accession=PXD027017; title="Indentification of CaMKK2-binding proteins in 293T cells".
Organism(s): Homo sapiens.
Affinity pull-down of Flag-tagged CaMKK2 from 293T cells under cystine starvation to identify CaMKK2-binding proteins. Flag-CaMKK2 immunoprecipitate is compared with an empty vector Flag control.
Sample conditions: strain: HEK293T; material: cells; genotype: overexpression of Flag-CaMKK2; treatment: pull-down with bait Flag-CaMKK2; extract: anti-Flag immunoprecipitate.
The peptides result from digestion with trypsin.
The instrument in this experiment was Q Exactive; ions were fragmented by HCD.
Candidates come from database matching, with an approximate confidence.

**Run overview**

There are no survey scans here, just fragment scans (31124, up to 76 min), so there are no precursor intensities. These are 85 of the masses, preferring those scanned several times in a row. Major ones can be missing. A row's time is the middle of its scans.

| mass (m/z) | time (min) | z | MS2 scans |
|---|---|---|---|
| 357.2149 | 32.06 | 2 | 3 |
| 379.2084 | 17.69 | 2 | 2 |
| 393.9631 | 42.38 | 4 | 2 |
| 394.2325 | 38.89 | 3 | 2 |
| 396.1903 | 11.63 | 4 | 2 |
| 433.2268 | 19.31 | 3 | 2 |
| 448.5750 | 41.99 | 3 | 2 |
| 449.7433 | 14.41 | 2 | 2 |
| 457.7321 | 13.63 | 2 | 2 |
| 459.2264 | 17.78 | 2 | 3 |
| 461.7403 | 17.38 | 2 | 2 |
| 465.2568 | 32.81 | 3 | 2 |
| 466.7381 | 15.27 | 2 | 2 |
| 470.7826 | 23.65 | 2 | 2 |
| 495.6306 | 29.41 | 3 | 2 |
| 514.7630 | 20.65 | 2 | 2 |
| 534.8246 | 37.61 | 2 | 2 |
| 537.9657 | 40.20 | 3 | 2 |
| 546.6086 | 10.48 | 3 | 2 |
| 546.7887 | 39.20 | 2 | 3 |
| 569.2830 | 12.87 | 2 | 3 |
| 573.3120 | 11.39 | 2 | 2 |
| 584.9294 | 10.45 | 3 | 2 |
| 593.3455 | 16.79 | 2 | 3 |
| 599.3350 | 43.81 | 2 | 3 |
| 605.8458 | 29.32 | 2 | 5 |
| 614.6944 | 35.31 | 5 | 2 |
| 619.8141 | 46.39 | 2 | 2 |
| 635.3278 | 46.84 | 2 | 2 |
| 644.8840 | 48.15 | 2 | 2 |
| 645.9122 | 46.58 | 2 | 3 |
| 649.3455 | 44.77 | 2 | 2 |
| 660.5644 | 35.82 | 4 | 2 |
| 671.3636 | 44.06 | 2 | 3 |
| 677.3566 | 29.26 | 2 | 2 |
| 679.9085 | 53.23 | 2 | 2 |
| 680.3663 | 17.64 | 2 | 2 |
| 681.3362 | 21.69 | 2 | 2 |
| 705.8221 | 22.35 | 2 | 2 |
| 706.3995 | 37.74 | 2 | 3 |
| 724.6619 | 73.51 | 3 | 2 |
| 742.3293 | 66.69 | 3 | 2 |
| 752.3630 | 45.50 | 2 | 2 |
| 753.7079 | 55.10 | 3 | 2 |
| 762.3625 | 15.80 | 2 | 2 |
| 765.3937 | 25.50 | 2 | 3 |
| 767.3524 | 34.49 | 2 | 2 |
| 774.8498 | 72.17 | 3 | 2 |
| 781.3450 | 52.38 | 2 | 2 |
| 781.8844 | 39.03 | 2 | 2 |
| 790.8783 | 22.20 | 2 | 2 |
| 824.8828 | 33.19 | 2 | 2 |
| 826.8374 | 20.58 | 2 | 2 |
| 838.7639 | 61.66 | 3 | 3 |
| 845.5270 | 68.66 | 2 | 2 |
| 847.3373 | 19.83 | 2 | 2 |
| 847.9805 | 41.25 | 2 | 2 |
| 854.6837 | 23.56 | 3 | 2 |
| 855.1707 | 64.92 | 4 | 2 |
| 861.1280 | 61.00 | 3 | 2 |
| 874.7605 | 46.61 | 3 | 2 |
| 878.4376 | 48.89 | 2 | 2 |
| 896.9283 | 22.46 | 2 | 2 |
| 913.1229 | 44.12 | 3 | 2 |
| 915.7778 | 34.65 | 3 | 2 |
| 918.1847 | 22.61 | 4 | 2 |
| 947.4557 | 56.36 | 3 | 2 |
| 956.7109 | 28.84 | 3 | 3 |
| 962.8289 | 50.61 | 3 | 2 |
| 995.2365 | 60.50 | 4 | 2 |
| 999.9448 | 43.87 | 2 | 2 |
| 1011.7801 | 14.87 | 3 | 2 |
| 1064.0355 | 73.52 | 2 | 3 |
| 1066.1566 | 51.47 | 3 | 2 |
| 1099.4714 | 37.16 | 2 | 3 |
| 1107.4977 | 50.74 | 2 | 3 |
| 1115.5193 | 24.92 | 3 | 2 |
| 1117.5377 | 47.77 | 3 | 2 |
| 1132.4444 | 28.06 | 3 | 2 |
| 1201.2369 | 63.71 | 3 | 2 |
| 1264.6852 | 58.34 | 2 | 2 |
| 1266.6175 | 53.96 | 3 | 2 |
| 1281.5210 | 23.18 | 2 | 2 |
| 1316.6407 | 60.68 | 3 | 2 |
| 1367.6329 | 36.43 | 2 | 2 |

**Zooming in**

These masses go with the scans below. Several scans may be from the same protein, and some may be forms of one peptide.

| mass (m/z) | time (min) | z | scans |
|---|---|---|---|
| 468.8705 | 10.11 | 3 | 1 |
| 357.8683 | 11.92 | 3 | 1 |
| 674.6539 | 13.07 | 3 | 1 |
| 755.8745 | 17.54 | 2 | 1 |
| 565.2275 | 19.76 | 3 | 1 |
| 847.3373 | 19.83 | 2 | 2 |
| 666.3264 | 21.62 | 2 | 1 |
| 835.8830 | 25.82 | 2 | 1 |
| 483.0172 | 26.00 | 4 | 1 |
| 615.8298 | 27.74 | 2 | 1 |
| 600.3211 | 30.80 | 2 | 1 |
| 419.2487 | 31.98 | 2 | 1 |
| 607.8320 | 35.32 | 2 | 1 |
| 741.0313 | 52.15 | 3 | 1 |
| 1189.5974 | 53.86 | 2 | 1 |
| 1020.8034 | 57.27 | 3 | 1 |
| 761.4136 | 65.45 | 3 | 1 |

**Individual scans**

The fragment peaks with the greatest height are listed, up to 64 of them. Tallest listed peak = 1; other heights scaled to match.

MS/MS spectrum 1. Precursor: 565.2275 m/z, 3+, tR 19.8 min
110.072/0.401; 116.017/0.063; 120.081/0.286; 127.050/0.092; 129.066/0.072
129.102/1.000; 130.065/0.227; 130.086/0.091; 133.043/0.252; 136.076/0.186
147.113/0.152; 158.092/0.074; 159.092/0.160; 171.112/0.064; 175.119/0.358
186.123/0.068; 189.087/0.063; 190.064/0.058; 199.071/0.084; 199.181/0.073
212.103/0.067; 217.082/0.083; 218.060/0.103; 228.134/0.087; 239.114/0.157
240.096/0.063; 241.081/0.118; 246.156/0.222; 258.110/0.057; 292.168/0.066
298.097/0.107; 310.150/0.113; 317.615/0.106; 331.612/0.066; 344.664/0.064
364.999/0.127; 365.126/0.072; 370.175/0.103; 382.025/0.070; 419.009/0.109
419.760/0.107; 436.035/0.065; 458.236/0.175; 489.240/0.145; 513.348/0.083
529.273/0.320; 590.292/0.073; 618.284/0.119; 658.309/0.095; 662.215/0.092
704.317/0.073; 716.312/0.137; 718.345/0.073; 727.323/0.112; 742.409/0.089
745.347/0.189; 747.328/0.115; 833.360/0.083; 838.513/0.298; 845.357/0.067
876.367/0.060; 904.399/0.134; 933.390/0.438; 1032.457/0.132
Ion assignments: y(8) 933.390, Imm-H 110.072, y(1) 175.119, Imm-F 120.081, a(1) 133.043, y(2) 246.156, y(4) 489.240, y(9) 1032.457, y(5) 618.284, y(6) 747.328, b(2) 218.060, b(5) 662.215, y(1)-NH3 158.092, b(3) 365.126, b(5)++ 331.612, y(7) 876.367, a(2) 190.064
Top candidate: C[+57.0215]GFC[+57.0215]HVGEEENEAR (0.99)

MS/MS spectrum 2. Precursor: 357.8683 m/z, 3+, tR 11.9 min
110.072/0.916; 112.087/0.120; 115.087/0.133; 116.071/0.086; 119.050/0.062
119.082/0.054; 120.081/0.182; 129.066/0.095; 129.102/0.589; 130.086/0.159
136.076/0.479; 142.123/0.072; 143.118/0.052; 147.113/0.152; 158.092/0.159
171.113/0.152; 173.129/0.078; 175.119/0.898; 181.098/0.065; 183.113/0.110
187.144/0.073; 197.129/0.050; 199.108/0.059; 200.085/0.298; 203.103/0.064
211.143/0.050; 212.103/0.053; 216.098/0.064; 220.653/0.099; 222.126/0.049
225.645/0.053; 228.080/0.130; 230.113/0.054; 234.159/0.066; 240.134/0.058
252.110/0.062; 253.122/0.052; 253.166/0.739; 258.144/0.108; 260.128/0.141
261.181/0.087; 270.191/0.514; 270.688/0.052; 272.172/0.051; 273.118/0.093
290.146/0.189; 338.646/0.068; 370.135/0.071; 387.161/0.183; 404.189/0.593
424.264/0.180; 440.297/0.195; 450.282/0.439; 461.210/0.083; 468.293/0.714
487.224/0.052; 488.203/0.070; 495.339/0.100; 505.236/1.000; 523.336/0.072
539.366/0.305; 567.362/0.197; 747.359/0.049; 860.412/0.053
Ion assignments: y(4) 505.236, y(1) 175.119, b(2)-NH3 253.166, b(4) 468.293, y(3) 404.189, b(2) 270.191, b(4)-H2O 450.282, a(5) 539.366, b(5) 567.362, a(4) 440.297, y(2) 290.146, y(3)-NH3 387.161, y(1)-NH3 158.092, internal PT-CO 171.113, Imm-R-NH3 112.087, y(2)-NH3 273.118, internal PT-H2O 181.098, internal TN 216.098, internal PT 199.108, b(4)-H2O++ 225.645, y(4)++ 253.122, y(4)-H2O 487.224
Top candidate: LRPTVTNDR (0.99)

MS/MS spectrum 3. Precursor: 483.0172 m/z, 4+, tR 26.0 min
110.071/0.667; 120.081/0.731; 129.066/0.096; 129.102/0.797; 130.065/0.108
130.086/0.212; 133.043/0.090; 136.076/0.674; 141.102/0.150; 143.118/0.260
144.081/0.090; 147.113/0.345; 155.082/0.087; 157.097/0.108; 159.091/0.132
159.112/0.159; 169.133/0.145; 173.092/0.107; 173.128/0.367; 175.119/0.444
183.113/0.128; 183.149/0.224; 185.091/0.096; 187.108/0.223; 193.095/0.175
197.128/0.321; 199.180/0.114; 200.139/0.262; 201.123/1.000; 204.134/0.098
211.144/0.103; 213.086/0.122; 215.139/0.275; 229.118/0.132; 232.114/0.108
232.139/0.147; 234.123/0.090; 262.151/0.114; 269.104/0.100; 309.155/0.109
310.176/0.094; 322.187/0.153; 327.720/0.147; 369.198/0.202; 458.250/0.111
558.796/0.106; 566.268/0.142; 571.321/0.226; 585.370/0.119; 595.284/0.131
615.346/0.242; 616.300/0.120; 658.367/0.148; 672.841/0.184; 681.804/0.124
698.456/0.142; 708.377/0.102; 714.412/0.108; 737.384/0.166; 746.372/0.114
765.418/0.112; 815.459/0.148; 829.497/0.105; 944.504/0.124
Ion assignments: Imm-F 120.081, Imm-H 110.071, y(1) 175.119, b(2) 197.128, y(3) 369.198, y(12)++ 672.841, y(2) 232.139, a(2) 169.133, y(10)-NH3++ 566.268, b(5) 585.370, y(13)++ 746.372, y(16)++++ 458.250, b(4)-NH3++ 211.144, y(5)++ 310.176
Top candidate: VPLKFPVQENASHLHGR (0.90)

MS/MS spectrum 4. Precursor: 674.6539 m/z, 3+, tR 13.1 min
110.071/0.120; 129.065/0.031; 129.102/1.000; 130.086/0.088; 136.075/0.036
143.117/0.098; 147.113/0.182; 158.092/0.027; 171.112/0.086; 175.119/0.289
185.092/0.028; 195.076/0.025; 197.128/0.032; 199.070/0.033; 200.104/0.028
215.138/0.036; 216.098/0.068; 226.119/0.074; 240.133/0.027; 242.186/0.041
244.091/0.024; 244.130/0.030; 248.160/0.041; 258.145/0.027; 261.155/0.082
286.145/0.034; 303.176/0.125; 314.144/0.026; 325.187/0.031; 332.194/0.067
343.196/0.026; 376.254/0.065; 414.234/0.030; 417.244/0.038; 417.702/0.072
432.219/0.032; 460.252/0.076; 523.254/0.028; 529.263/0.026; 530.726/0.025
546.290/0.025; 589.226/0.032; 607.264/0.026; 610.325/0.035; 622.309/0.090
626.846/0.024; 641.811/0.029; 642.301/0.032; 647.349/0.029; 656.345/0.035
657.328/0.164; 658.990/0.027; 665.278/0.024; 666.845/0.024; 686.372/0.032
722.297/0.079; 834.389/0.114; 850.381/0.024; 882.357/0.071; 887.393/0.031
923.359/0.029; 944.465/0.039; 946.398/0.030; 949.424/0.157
Ion assignments: y(1)-H2O 129.102, y(1) 147.113, y(9) 949.424, y(8) 834.389, y(1)-NH3 130.086, y(8)++ 417.702, y(3) 376.254, b(2) 242.186, y(2) 248.160, b(9) 944.465, b(13)-H2O++ 642.301, b(6) 686.372, b(17)++ 887.393, y(10)-NH3++ 530.726
Top candidate: LKESLDSGNQN[+0.9840]GGNDDKTK at M+1 (0.90)

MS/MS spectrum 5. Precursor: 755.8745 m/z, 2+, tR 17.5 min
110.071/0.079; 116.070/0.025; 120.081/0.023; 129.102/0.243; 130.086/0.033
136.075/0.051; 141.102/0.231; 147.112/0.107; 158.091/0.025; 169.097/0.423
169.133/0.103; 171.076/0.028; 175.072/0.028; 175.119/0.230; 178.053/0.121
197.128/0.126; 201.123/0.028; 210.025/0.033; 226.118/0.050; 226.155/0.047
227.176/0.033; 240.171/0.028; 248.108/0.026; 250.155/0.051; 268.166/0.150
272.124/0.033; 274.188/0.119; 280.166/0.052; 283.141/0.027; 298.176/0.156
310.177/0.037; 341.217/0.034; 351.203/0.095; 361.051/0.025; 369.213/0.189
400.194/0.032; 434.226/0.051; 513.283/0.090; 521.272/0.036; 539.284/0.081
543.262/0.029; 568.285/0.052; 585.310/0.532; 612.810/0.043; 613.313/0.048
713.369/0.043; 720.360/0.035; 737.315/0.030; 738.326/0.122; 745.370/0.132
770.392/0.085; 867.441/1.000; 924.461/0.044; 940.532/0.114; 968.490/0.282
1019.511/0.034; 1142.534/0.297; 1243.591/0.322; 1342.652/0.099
Ion assignments: y(8) 867.441, y(5) 585.310, b(2) 169.097, y(11) 1243.591, y(10) 1142.534, y(9) 968.490, a(2) 141.102, y(1) 175.119, b(4) 369.213, internal PVT 298.176, b(3) 268.166, internal PV 197.128, internal PV-CO 169.133, y(12) 1342.652, b(4)-H2O 351.203, y(7) 770.392, y(5)-NH3 568.285, internal PVT-H2O 280.166, y(8)++ 434.226, b(3)-H2O 250.155, internal QP 226.118, y(6) 713.369, y(13)++ 720.360, a(4) 341.217, b(5) 543.262, internal VT 201.123, a(3) 240.171, internal PGQ 283.141, y(1)-NH3 158.091
Top candidate: APVTC[+71.0371]TPGQPGQQR (0.90)

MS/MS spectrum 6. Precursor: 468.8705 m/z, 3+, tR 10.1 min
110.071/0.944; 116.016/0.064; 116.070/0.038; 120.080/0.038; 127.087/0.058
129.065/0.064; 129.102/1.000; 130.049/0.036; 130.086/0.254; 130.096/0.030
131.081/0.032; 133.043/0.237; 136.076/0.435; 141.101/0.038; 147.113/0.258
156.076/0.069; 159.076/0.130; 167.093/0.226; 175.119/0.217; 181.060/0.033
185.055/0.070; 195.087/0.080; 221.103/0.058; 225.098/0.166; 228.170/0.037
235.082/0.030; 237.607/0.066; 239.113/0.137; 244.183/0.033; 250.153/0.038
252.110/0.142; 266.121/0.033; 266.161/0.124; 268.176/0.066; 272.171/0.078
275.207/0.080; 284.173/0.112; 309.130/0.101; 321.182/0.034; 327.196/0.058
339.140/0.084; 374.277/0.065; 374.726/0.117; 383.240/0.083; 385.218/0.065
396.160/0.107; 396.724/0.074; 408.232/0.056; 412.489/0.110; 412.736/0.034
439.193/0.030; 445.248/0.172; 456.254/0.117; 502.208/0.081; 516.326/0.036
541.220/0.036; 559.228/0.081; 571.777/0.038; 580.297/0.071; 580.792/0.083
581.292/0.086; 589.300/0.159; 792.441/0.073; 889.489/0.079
Ion assignments: y(1)-H2O 129.102, Imm-H 110.071, Imm-Y 136.076, y(1) 147.113, y(1)-NH3 130.086, Imm-C(cam) 133.043, a(1) 167.093, y(2)-H2O 266.161, y(4) 456.254, y(2) 284.173, b(3) 396.160, b(2) 309.130, b(4) 559.228, b(1) 195.087, y(3) 385.218, b(4)-H2O 541.220, internal EATH 439.193
Top candidate: [+57.0215]-HNSYTC[+57.0215]EATHK (0.50) or H[+57.0215]NSYTC[+57.0215]EATHK (0.20) or HNSYTC[+57.0215]E[+57.0215]ATHK (0.05)

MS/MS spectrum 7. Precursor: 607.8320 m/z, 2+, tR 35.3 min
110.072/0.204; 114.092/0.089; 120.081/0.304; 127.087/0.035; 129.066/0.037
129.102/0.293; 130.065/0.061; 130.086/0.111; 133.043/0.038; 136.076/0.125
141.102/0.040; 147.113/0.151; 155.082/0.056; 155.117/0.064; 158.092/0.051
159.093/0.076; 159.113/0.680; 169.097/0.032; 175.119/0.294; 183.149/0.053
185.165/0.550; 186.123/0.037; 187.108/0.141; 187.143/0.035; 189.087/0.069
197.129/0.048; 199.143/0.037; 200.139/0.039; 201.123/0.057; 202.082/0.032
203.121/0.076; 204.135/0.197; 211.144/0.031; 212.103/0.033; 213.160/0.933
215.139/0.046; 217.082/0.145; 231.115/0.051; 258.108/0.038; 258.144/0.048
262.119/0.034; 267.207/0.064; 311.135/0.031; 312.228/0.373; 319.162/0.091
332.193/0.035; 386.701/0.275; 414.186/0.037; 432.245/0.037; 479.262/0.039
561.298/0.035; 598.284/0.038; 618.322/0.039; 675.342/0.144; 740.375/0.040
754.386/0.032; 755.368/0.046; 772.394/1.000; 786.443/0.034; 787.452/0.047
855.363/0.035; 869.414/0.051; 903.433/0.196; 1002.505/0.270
Ion assignments: y(8) 772.394, b(2) 213.160, a(2) 185.165, b(3) 312.228, y(1) 175.119, y(8)++ 386.701, y(10) 1002.505, y(9) 903.433, internal TD 217.082, y(7) 675.342, internal VM-CO 203.121, internal TD-CO 189.087, internal PG 155.082, y(1)-NH3 158.092, internal VM 231.115, internal IT-H2O 197.129, internal IT 215.139, y(8)-NH3 755.368, y(6) 618.322, internal VV 199.143, internal IT-CO 187.143, internal PG-CO 127.087, y(5) 561.298, internal PGG 212.103, y(8)-H2O 754.386
Top candidate: IVVMPGGGITDR (0.99)

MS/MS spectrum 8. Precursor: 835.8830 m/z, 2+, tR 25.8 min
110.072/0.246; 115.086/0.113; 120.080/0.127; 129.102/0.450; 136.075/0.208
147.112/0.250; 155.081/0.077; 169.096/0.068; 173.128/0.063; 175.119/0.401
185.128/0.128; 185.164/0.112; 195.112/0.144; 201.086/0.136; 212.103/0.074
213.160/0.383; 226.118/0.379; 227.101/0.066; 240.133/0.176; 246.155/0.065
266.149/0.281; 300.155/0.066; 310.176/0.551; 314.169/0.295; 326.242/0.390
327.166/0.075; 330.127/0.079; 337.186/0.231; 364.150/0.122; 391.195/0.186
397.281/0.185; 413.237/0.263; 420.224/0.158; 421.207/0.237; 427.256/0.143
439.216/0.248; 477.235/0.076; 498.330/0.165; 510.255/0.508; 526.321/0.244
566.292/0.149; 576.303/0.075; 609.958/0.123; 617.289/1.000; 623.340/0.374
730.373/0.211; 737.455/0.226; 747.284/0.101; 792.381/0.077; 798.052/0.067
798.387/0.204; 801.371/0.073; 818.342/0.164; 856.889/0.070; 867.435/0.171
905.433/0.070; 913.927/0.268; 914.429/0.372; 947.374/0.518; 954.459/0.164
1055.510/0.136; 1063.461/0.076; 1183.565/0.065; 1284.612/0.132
Ion assignments: no assignments
Top candidate: no peptide assigned

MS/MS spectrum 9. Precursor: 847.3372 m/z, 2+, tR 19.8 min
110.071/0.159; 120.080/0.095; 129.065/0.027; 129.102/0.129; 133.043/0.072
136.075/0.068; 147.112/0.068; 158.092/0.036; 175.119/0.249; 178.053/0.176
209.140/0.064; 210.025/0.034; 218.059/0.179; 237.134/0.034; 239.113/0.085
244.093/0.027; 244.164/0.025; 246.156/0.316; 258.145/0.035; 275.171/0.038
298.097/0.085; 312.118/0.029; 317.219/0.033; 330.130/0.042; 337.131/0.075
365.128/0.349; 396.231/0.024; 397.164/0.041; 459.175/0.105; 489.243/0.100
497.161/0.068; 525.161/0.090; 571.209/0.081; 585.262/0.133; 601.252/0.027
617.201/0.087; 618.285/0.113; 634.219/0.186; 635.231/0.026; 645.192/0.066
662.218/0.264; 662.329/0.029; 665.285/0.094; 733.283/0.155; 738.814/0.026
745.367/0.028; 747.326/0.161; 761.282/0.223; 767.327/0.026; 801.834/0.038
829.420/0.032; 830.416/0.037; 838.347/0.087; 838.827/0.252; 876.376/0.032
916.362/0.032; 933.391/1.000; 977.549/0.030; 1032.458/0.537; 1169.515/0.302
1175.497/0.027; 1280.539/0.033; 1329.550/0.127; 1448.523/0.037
Same neutral mass as scan 1, at another charge and at about the same time. Recurring here: that scan's y(1), y(2), y(4), y(5), y(6), y(7), y(8) and y(9).
Ion assignments: y(8) 933.391, y(9) 1032.458, b(3) 365.128, y(2) 246.156, y(10) 1169.515, b(5) 662.218, precursor-NH3++ 838.827, y(1) 175.119, b(6) 761.282, a(5) 634.219, b(2) 218.059, y(6) 747.326, Imm-H 110.071, y(10)++ 585.262, y(11) 1329.550, y(5) 618.285, y(4) 489.243, Imm-F 120.080, y(11)++ 665.285, b(4) 525.161, internal C[+57.0215]H 298.097, a(3) 337.131, a(1) 133.043, a(4) 497.161, internal HV-CO 209.140, internal C[+57.0215]HV 397.164, b(12) 1448.523, y(1)-NH3 158.092, internal HV 237.134, y(7) 876.376, y(8)-NH3 916.362, internal EN 244.093, y(5)-NH3 601.252, y(12)++ 738.814, y(13)++ 767.327
Top candidate: C[+57.0215]GFC[+57.0215]HVGEEENEAR (0.99)

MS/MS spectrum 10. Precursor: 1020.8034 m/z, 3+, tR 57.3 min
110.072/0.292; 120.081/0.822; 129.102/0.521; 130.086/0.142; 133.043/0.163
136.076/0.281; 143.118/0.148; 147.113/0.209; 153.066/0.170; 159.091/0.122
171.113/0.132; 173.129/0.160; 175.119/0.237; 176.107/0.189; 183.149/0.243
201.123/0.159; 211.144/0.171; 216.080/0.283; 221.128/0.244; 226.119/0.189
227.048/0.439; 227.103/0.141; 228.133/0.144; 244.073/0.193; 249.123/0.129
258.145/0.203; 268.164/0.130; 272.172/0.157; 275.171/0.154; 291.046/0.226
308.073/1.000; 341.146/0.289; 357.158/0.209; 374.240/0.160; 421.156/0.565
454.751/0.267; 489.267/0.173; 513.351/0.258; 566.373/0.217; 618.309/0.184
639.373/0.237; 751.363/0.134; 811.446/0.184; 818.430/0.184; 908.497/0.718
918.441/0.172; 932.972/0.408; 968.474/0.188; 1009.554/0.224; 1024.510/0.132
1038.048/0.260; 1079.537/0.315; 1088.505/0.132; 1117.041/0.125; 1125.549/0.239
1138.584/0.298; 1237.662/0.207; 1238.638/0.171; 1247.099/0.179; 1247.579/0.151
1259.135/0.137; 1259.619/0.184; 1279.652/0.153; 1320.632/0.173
Ion assignments: b(2) 308.073, Imm-F 120.081, b(3) 421.156, y(1)-H2O 129.102, y(10) 1079.537, Imm-H 110.072, y(1) 147.113, b(3)-CH4SO 357.158, y(2)-NH3 258.145, y(5) 618.309, y(7) 818.430, y(24)++ 1247.099, y(25)++ 1320.632, y(4) 489.267, y(26)+++ 918.441, a(1) 133.043, y(3) 374.240, y(2) 275.171, y(12) 1279.652, internal LGG 228.133, y(1)-NH3 130.086
Top candidate: C[+57.0215]M[+15.9949]LFSSALVSSHSDNESLGGFSIEDVQK (0.90)

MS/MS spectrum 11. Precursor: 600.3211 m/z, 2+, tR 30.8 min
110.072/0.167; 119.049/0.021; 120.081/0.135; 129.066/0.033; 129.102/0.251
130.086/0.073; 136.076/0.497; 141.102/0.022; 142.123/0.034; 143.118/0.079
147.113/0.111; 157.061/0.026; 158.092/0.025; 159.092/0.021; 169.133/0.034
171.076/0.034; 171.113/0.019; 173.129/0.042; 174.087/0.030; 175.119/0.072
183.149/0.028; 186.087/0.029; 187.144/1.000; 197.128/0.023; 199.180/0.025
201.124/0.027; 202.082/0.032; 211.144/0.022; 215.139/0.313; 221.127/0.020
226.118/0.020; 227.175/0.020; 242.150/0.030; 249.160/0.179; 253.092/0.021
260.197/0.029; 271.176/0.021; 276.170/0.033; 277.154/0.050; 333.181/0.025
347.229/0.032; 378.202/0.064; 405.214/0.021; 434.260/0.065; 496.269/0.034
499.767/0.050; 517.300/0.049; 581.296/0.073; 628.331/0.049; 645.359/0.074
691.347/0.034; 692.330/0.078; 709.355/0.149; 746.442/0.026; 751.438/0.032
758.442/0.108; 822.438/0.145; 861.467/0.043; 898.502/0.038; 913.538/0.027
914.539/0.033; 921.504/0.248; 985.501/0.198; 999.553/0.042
Ion assignments: a(2) 187.144, Imm-Y 136.076, b(2) 215.139, y(1)-H2O 129.102, y(8)-CH4SO 921.504, y(8) 985.501, internal LY-CO 249.160, y(6) 709.355, y(7) 822.438, y(1) 147.113, y(7)-CH4SO 758.442, y(6)-NH3 692.330, y(6)-CH4SO 645.359, y(5) 581.296, y(1)-NH3 130.086, y(4) 434.260, b(3) 378.202, internal LY 277.154, y(5)-CH4SO 517.300, internal SL-CO 173.129, y(6)-H2O 691.347, y(3) 347.229, internal LQ 242.150, y(2) 260.197, internal SL 201.124, b(2)-H2O 197.128, internal YLQ 405.214
Top candidate: TLYLQM[+15.9949]SSLK (0.99)

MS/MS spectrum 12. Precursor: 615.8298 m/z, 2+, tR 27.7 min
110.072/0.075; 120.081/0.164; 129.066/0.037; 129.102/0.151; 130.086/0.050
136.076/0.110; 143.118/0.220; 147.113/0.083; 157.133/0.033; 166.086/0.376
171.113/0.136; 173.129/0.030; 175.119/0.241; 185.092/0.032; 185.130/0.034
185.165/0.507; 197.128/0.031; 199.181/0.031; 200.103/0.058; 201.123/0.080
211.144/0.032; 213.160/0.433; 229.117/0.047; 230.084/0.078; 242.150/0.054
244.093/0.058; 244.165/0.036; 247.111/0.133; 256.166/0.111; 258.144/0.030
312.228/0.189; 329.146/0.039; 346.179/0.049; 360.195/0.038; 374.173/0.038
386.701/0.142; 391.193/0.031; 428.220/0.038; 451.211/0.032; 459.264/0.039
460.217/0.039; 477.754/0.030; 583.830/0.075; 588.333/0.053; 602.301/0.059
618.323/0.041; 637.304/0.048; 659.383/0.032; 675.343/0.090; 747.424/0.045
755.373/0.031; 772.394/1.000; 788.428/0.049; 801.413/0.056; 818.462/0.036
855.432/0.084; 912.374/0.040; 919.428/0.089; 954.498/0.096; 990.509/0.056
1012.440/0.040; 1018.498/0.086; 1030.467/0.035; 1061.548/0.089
Against scan 7, this peptide measures about 16.00 Da heavier. Recurring here: that scan's b(2), b(3), y(1), y(6), y(7), y(8) and y(8)++. Shifted by that mass: scan 7's y(9) to 919.428, y(10) to 1018.498.
Ion assignments: y(8) 772.394, a(2) 185.165, b(2) 213.160, y(1) 175.119, internal GI-CO 143.118, b(3) 312.228, y(8)++ 386.701, internal GI 171.113, internal VM[+15.9949] 247.111, y(10)-CH4SO 954.498, y(7) 675.343, y(9) 919.428, y(10) 1018.498, y(9)-CH4SO 855.432, precursor-CH4SO++ 583.830, internal VVM[+15.9949] 346.179, y(6) 618.323, b(4) 459.264, y(9)++ 460.217, y(9)-CH4SO++ 428.220, y(9)-H2O++ 451.211, y(8)-NH3 755.373, y(3) 391.193
Top candidate: IVVM[+15.9949]PGGGITDR (0.99)

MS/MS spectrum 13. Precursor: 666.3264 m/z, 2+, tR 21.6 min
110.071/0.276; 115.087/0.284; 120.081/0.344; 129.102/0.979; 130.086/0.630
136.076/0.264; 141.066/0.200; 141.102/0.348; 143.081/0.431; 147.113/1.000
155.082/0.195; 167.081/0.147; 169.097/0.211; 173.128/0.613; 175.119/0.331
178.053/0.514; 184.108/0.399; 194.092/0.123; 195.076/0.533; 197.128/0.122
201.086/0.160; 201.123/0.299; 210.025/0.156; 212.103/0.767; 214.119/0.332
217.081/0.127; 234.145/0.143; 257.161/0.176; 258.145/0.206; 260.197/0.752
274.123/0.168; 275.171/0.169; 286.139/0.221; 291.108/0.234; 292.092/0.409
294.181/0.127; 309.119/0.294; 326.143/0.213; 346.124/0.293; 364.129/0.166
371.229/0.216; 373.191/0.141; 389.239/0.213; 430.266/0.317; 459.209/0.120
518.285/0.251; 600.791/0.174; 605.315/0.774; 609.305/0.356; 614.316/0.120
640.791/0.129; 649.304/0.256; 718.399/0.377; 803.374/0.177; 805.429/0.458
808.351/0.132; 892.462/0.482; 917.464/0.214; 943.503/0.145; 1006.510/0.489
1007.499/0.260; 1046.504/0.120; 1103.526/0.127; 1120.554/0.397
Ion assignments: y(1) 147.113, y(1)-H2O 129.102, y(5) 605.315, b(2) 212.103, y(2) 260.197, y(1)-NH3 130.086, internal SL-CO 173.128, b(2)-NH3 195.076, y(9) 1006.510, y(8) 892.462, y(7) 805.429, a(2) 184.108, y(10) 1120.554, y(6) 718.399, y(11)++ 609.305, internal SL 201.123, b(3)-NH3 309.119, internal SEE 346.124, y(4) 518.285, y(3)-H2O 371.229, y(3) 389.239, b(3) 326.143, y(11)-NH3++ 600.791, internal SE 217.081, y(10)-NH3 1103.526, b(2)-H2O 194.092, internal LSEE 459.209
Top candidate: NPNNSSLSEEIK (0.99)

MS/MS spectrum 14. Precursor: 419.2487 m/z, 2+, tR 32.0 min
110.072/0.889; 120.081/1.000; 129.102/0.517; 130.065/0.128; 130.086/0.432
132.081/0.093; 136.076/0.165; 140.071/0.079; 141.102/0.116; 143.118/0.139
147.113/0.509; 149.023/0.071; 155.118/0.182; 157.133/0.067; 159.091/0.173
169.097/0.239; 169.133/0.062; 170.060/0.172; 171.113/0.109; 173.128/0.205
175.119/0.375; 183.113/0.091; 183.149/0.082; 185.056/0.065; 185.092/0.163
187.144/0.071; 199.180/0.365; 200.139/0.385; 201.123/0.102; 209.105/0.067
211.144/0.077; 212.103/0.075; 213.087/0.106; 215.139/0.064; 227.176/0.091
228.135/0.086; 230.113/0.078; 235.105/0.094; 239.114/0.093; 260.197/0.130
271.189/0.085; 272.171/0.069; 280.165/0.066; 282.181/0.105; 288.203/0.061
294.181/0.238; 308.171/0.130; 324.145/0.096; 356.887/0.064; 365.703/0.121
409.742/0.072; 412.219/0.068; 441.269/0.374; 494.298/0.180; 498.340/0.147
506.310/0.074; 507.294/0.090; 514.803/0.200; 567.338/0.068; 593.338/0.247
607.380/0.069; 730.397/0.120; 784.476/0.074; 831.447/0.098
Ion assignments: no assignments
Top candidate: no confident match

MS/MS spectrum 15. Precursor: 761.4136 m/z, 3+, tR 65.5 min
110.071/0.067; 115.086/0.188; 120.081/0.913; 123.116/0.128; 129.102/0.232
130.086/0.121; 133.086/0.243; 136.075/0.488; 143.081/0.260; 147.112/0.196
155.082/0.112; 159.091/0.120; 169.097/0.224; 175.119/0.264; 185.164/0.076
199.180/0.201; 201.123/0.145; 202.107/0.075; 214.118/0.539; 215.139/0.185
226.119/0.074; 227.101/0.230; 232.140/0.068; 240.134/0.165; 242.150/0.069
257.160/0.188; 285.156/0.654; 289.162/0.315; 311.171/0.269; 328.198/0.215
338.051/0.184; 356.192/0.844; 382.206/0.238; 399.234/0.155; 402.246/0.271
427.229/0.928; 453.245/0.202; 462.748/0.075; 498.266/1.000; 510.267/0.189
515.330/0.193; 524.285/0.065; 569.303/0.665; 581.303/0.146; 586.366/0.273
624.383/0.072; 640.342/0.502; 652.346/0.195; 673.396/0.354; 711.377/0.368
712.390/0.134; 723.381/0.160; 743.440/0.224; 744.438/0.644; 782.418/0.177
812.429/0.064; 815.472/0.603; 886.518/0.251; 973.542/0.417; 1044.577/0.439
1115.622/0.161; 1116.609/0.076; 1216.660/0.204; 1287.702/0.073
Ion assignments: b(7) 498.266, b(6) 427.229, b(5) 356.192, b(8) 569.303, b(4) 285.156, y(8) 744.438, y(9) 815.472, b(3) 214.118, b(9) 640.342, y(12) 1044.577, y(11) 973.542, b(10) 711.377, y(7) 673.396, y(3) 289.162, y(6) 586.366, y(4) 402.246, y(1) 175.119, b(2) 143.081, y(10) 886.518, y(7)-H2O++ 328.198, y(14) 1216.660, y(5) 515.330, a(4) 257.160, a(2) 115.086, b(11) 782.418, y(13) 1115.622, y(9)-H2O++ 399.234, y(15) 1287.702, y(2) 232.140
Top candidate: AAAAAAAAAAAAAAATAASAAASAILGGR (0.99)

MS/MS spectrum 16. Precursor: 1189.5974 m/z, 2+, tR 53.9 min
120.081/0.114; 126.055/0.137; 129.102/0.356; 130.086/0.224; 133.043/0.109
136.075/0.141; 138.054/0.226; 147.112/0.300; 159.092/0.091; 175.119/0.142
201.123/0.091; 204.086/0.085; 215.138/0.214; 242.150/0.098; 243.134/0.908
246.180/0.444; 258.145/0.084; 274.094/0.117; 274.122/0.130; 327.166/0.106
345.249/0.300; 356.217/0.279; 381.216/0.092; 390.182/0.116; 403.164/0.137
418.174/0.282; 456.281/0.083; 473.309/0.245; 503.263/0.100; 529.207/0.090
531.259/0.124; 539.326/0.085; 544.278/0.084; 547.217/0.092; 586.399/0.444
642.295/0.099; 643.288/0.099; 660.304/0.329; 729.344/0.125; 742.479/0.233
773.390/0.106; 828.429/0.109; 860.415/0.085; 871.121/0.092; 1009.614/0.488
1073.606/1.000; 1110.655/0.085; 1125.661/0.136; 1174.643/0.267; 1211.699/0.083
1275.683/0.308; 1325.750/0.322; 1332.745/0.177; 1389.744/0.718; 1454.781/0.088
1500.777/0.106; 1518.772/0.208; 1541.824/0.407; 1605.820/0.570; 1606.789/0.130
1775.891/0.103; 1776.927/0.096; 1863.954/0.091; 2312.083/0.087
Ion assignments: y(10) 1073.606, b(2) 243.134, y(14) 1389.744, y(16) 1605.820, y(2) 246.180, y(5) 586.399, y(16)-CH4SO 1541.824, y(1)-H2O 129.102, b(6) 660.304, y(12) 1275.683, y(1) 147.112, y(3) 345.249, internal LC[+57.0215]SG 418.174, b(3) 356.217, y(11) 1174.643, y(4) 473.309, y(7) 742.479, y(1)-NH3 130.086, a(2) 215.138, y(15) 1518.772, y(13) 1332.745, internal ELC[+57.0215] 403.164, internal LC[+57.0215] 274.122, Imm-C(cam) 133.043, b(7) 773.390, y(15)-H2O 1500.777, y(18) 1775.891, b(6)-H2O 642.295, internal LQ 242.150, internal LS 201.123, y(15)-CH4SO 1454.781, b(8) 860.415, y(11)-CH4SO 1110.655, internal SGL 258.145, y(4)-NH3 456.281, y(12)-CH4SO 1211.699
Top candidate: IELC[+57.0215]SGLSEGGTTPSM[+15.9949]GVLQVVK (0.99)

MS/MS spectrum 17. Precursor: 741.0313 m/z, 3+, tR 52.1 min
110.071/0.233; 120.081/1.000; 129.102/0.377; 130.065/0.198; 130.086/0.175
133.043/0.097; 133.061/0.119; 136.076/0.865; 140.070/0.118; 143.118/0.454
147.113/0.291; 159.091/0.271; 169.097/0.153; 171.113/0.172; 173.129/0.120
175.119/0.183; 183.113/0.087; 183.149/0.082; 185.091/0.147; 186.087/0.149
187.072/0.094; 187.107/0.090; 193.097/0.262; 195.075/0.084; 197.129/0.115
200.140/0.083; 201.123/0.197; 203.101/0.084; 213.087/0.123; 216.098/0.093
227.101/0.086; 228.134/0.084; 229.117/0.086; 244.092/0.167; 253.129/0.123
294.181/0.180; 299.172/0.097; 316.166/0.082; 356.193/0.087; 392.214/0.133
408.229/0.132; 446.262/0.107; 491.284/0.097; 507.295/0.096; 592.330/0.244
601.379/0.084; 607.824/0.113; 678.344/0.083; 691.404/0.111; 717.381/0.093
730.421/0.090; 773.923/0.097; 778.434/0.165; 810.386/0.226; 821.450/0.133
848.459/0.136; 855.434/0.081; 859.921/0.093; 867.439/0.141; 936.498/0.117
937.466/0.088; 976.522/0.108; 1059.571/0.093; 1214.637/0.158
Ion assignments: Imm-F 120.081, a(2) 143.118, y(1)-H2O 129.102, y(1) 147.113, Imm-H 110.071, y(14)++ 810.386, y(2) 294.181, y(1)-NH3 130.086, b(2) 171.113, y(10) 1214.637, y(7) 867.439, y(3) 408.229, y(10)++ 607.824, Imm-C(cam) 133.043, b(3) 299.172, y(4) 507.295, y(15)++ 859.921, b(4) 356.193
Top candidate: GLQGFVGSTC[+57.0215]PHIC[+57.0215]TVVNFK (0.99)

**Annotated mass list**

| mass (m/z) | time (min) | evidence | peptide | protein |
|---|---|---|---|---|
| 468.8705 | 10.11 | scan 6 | [+57.0215]-HNSYTC[+57.0215]EATHK (uncertain) | - |
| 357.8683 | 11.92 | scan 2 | LRPTVTNDR | BAIAP2L1 |
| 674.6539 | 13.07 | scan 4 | LKESLDSGNQN[+0.9840]GGNDDKTK at M+1 | FERRY3 |
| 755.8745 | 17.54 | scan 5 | APVTC[+71.0371]TPGQPGQQR | MTG2 |
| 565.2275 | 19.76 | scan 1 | C[+57.0215]GFC[+57.0215]HVGEEENEAR | PHF6 |
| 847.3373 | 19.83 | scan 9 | C[+57.0215]GFC[+57.0215]HVGEEENEAR | PHF6 |
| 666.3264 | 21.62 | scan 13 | NPNNSSLSEEIK | FERRY3 |
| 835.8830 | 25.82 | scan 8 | not assigned | - |
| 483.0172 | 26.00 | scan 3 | VPLKFPVQENASHLHGR | FERRY3 |
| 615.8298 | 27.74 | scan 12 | IVVM[+15.9949]PGGGITDR | CUTC |
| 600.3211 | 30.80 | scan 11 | TLYLQM[+15.9949]SSLK | - |
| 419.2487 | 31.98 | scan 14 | not assigned | - |
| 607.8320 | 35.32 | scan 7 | IVVMPGGGITDR | CUTC |
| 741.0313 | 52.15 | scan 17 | GLQGFVGSTC[+57.0215]PHIC[+57.0215]TVVNFK | FAM120B |
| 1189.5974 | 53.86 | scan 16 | IELC[+57.0215]SGLSEGGTTPSM[+15.9949]GVLQVVK | CUTC |
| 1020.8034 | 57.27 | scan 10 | C[+57.0215]M[+15.9949]LFSSALVSSHSDNESLGGFSIEDVQK | PHF6 |
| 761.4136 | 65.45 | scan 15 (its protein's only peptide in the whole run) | AAAAAAAAAAAAAAATAASAAASAILGGR | POLGARF (rests on one peptide) |

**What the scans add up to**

- Scans 1, 9 and 10: 2 peptides of PHD finger protein 6 (PHF6, Q8IWS0). These scans cover residues 45-72 and 212-225 of its 365 residues.
- Scans 3, 4 and 13: 3 peptides of Ferry endosomal RAB5 effector complex subunit 3 (FERRY3, Q9NQ89). These scans cover residues 30-46, 236-247 and 383-401 of its 552 residues.
- Scans 7, 12 and 16: 2 peptides of Copper homeostasis protein cutC homolog (CUTC, Q9NTM9). These scans cover residues 49-71 and 196-207 of its 273 residues.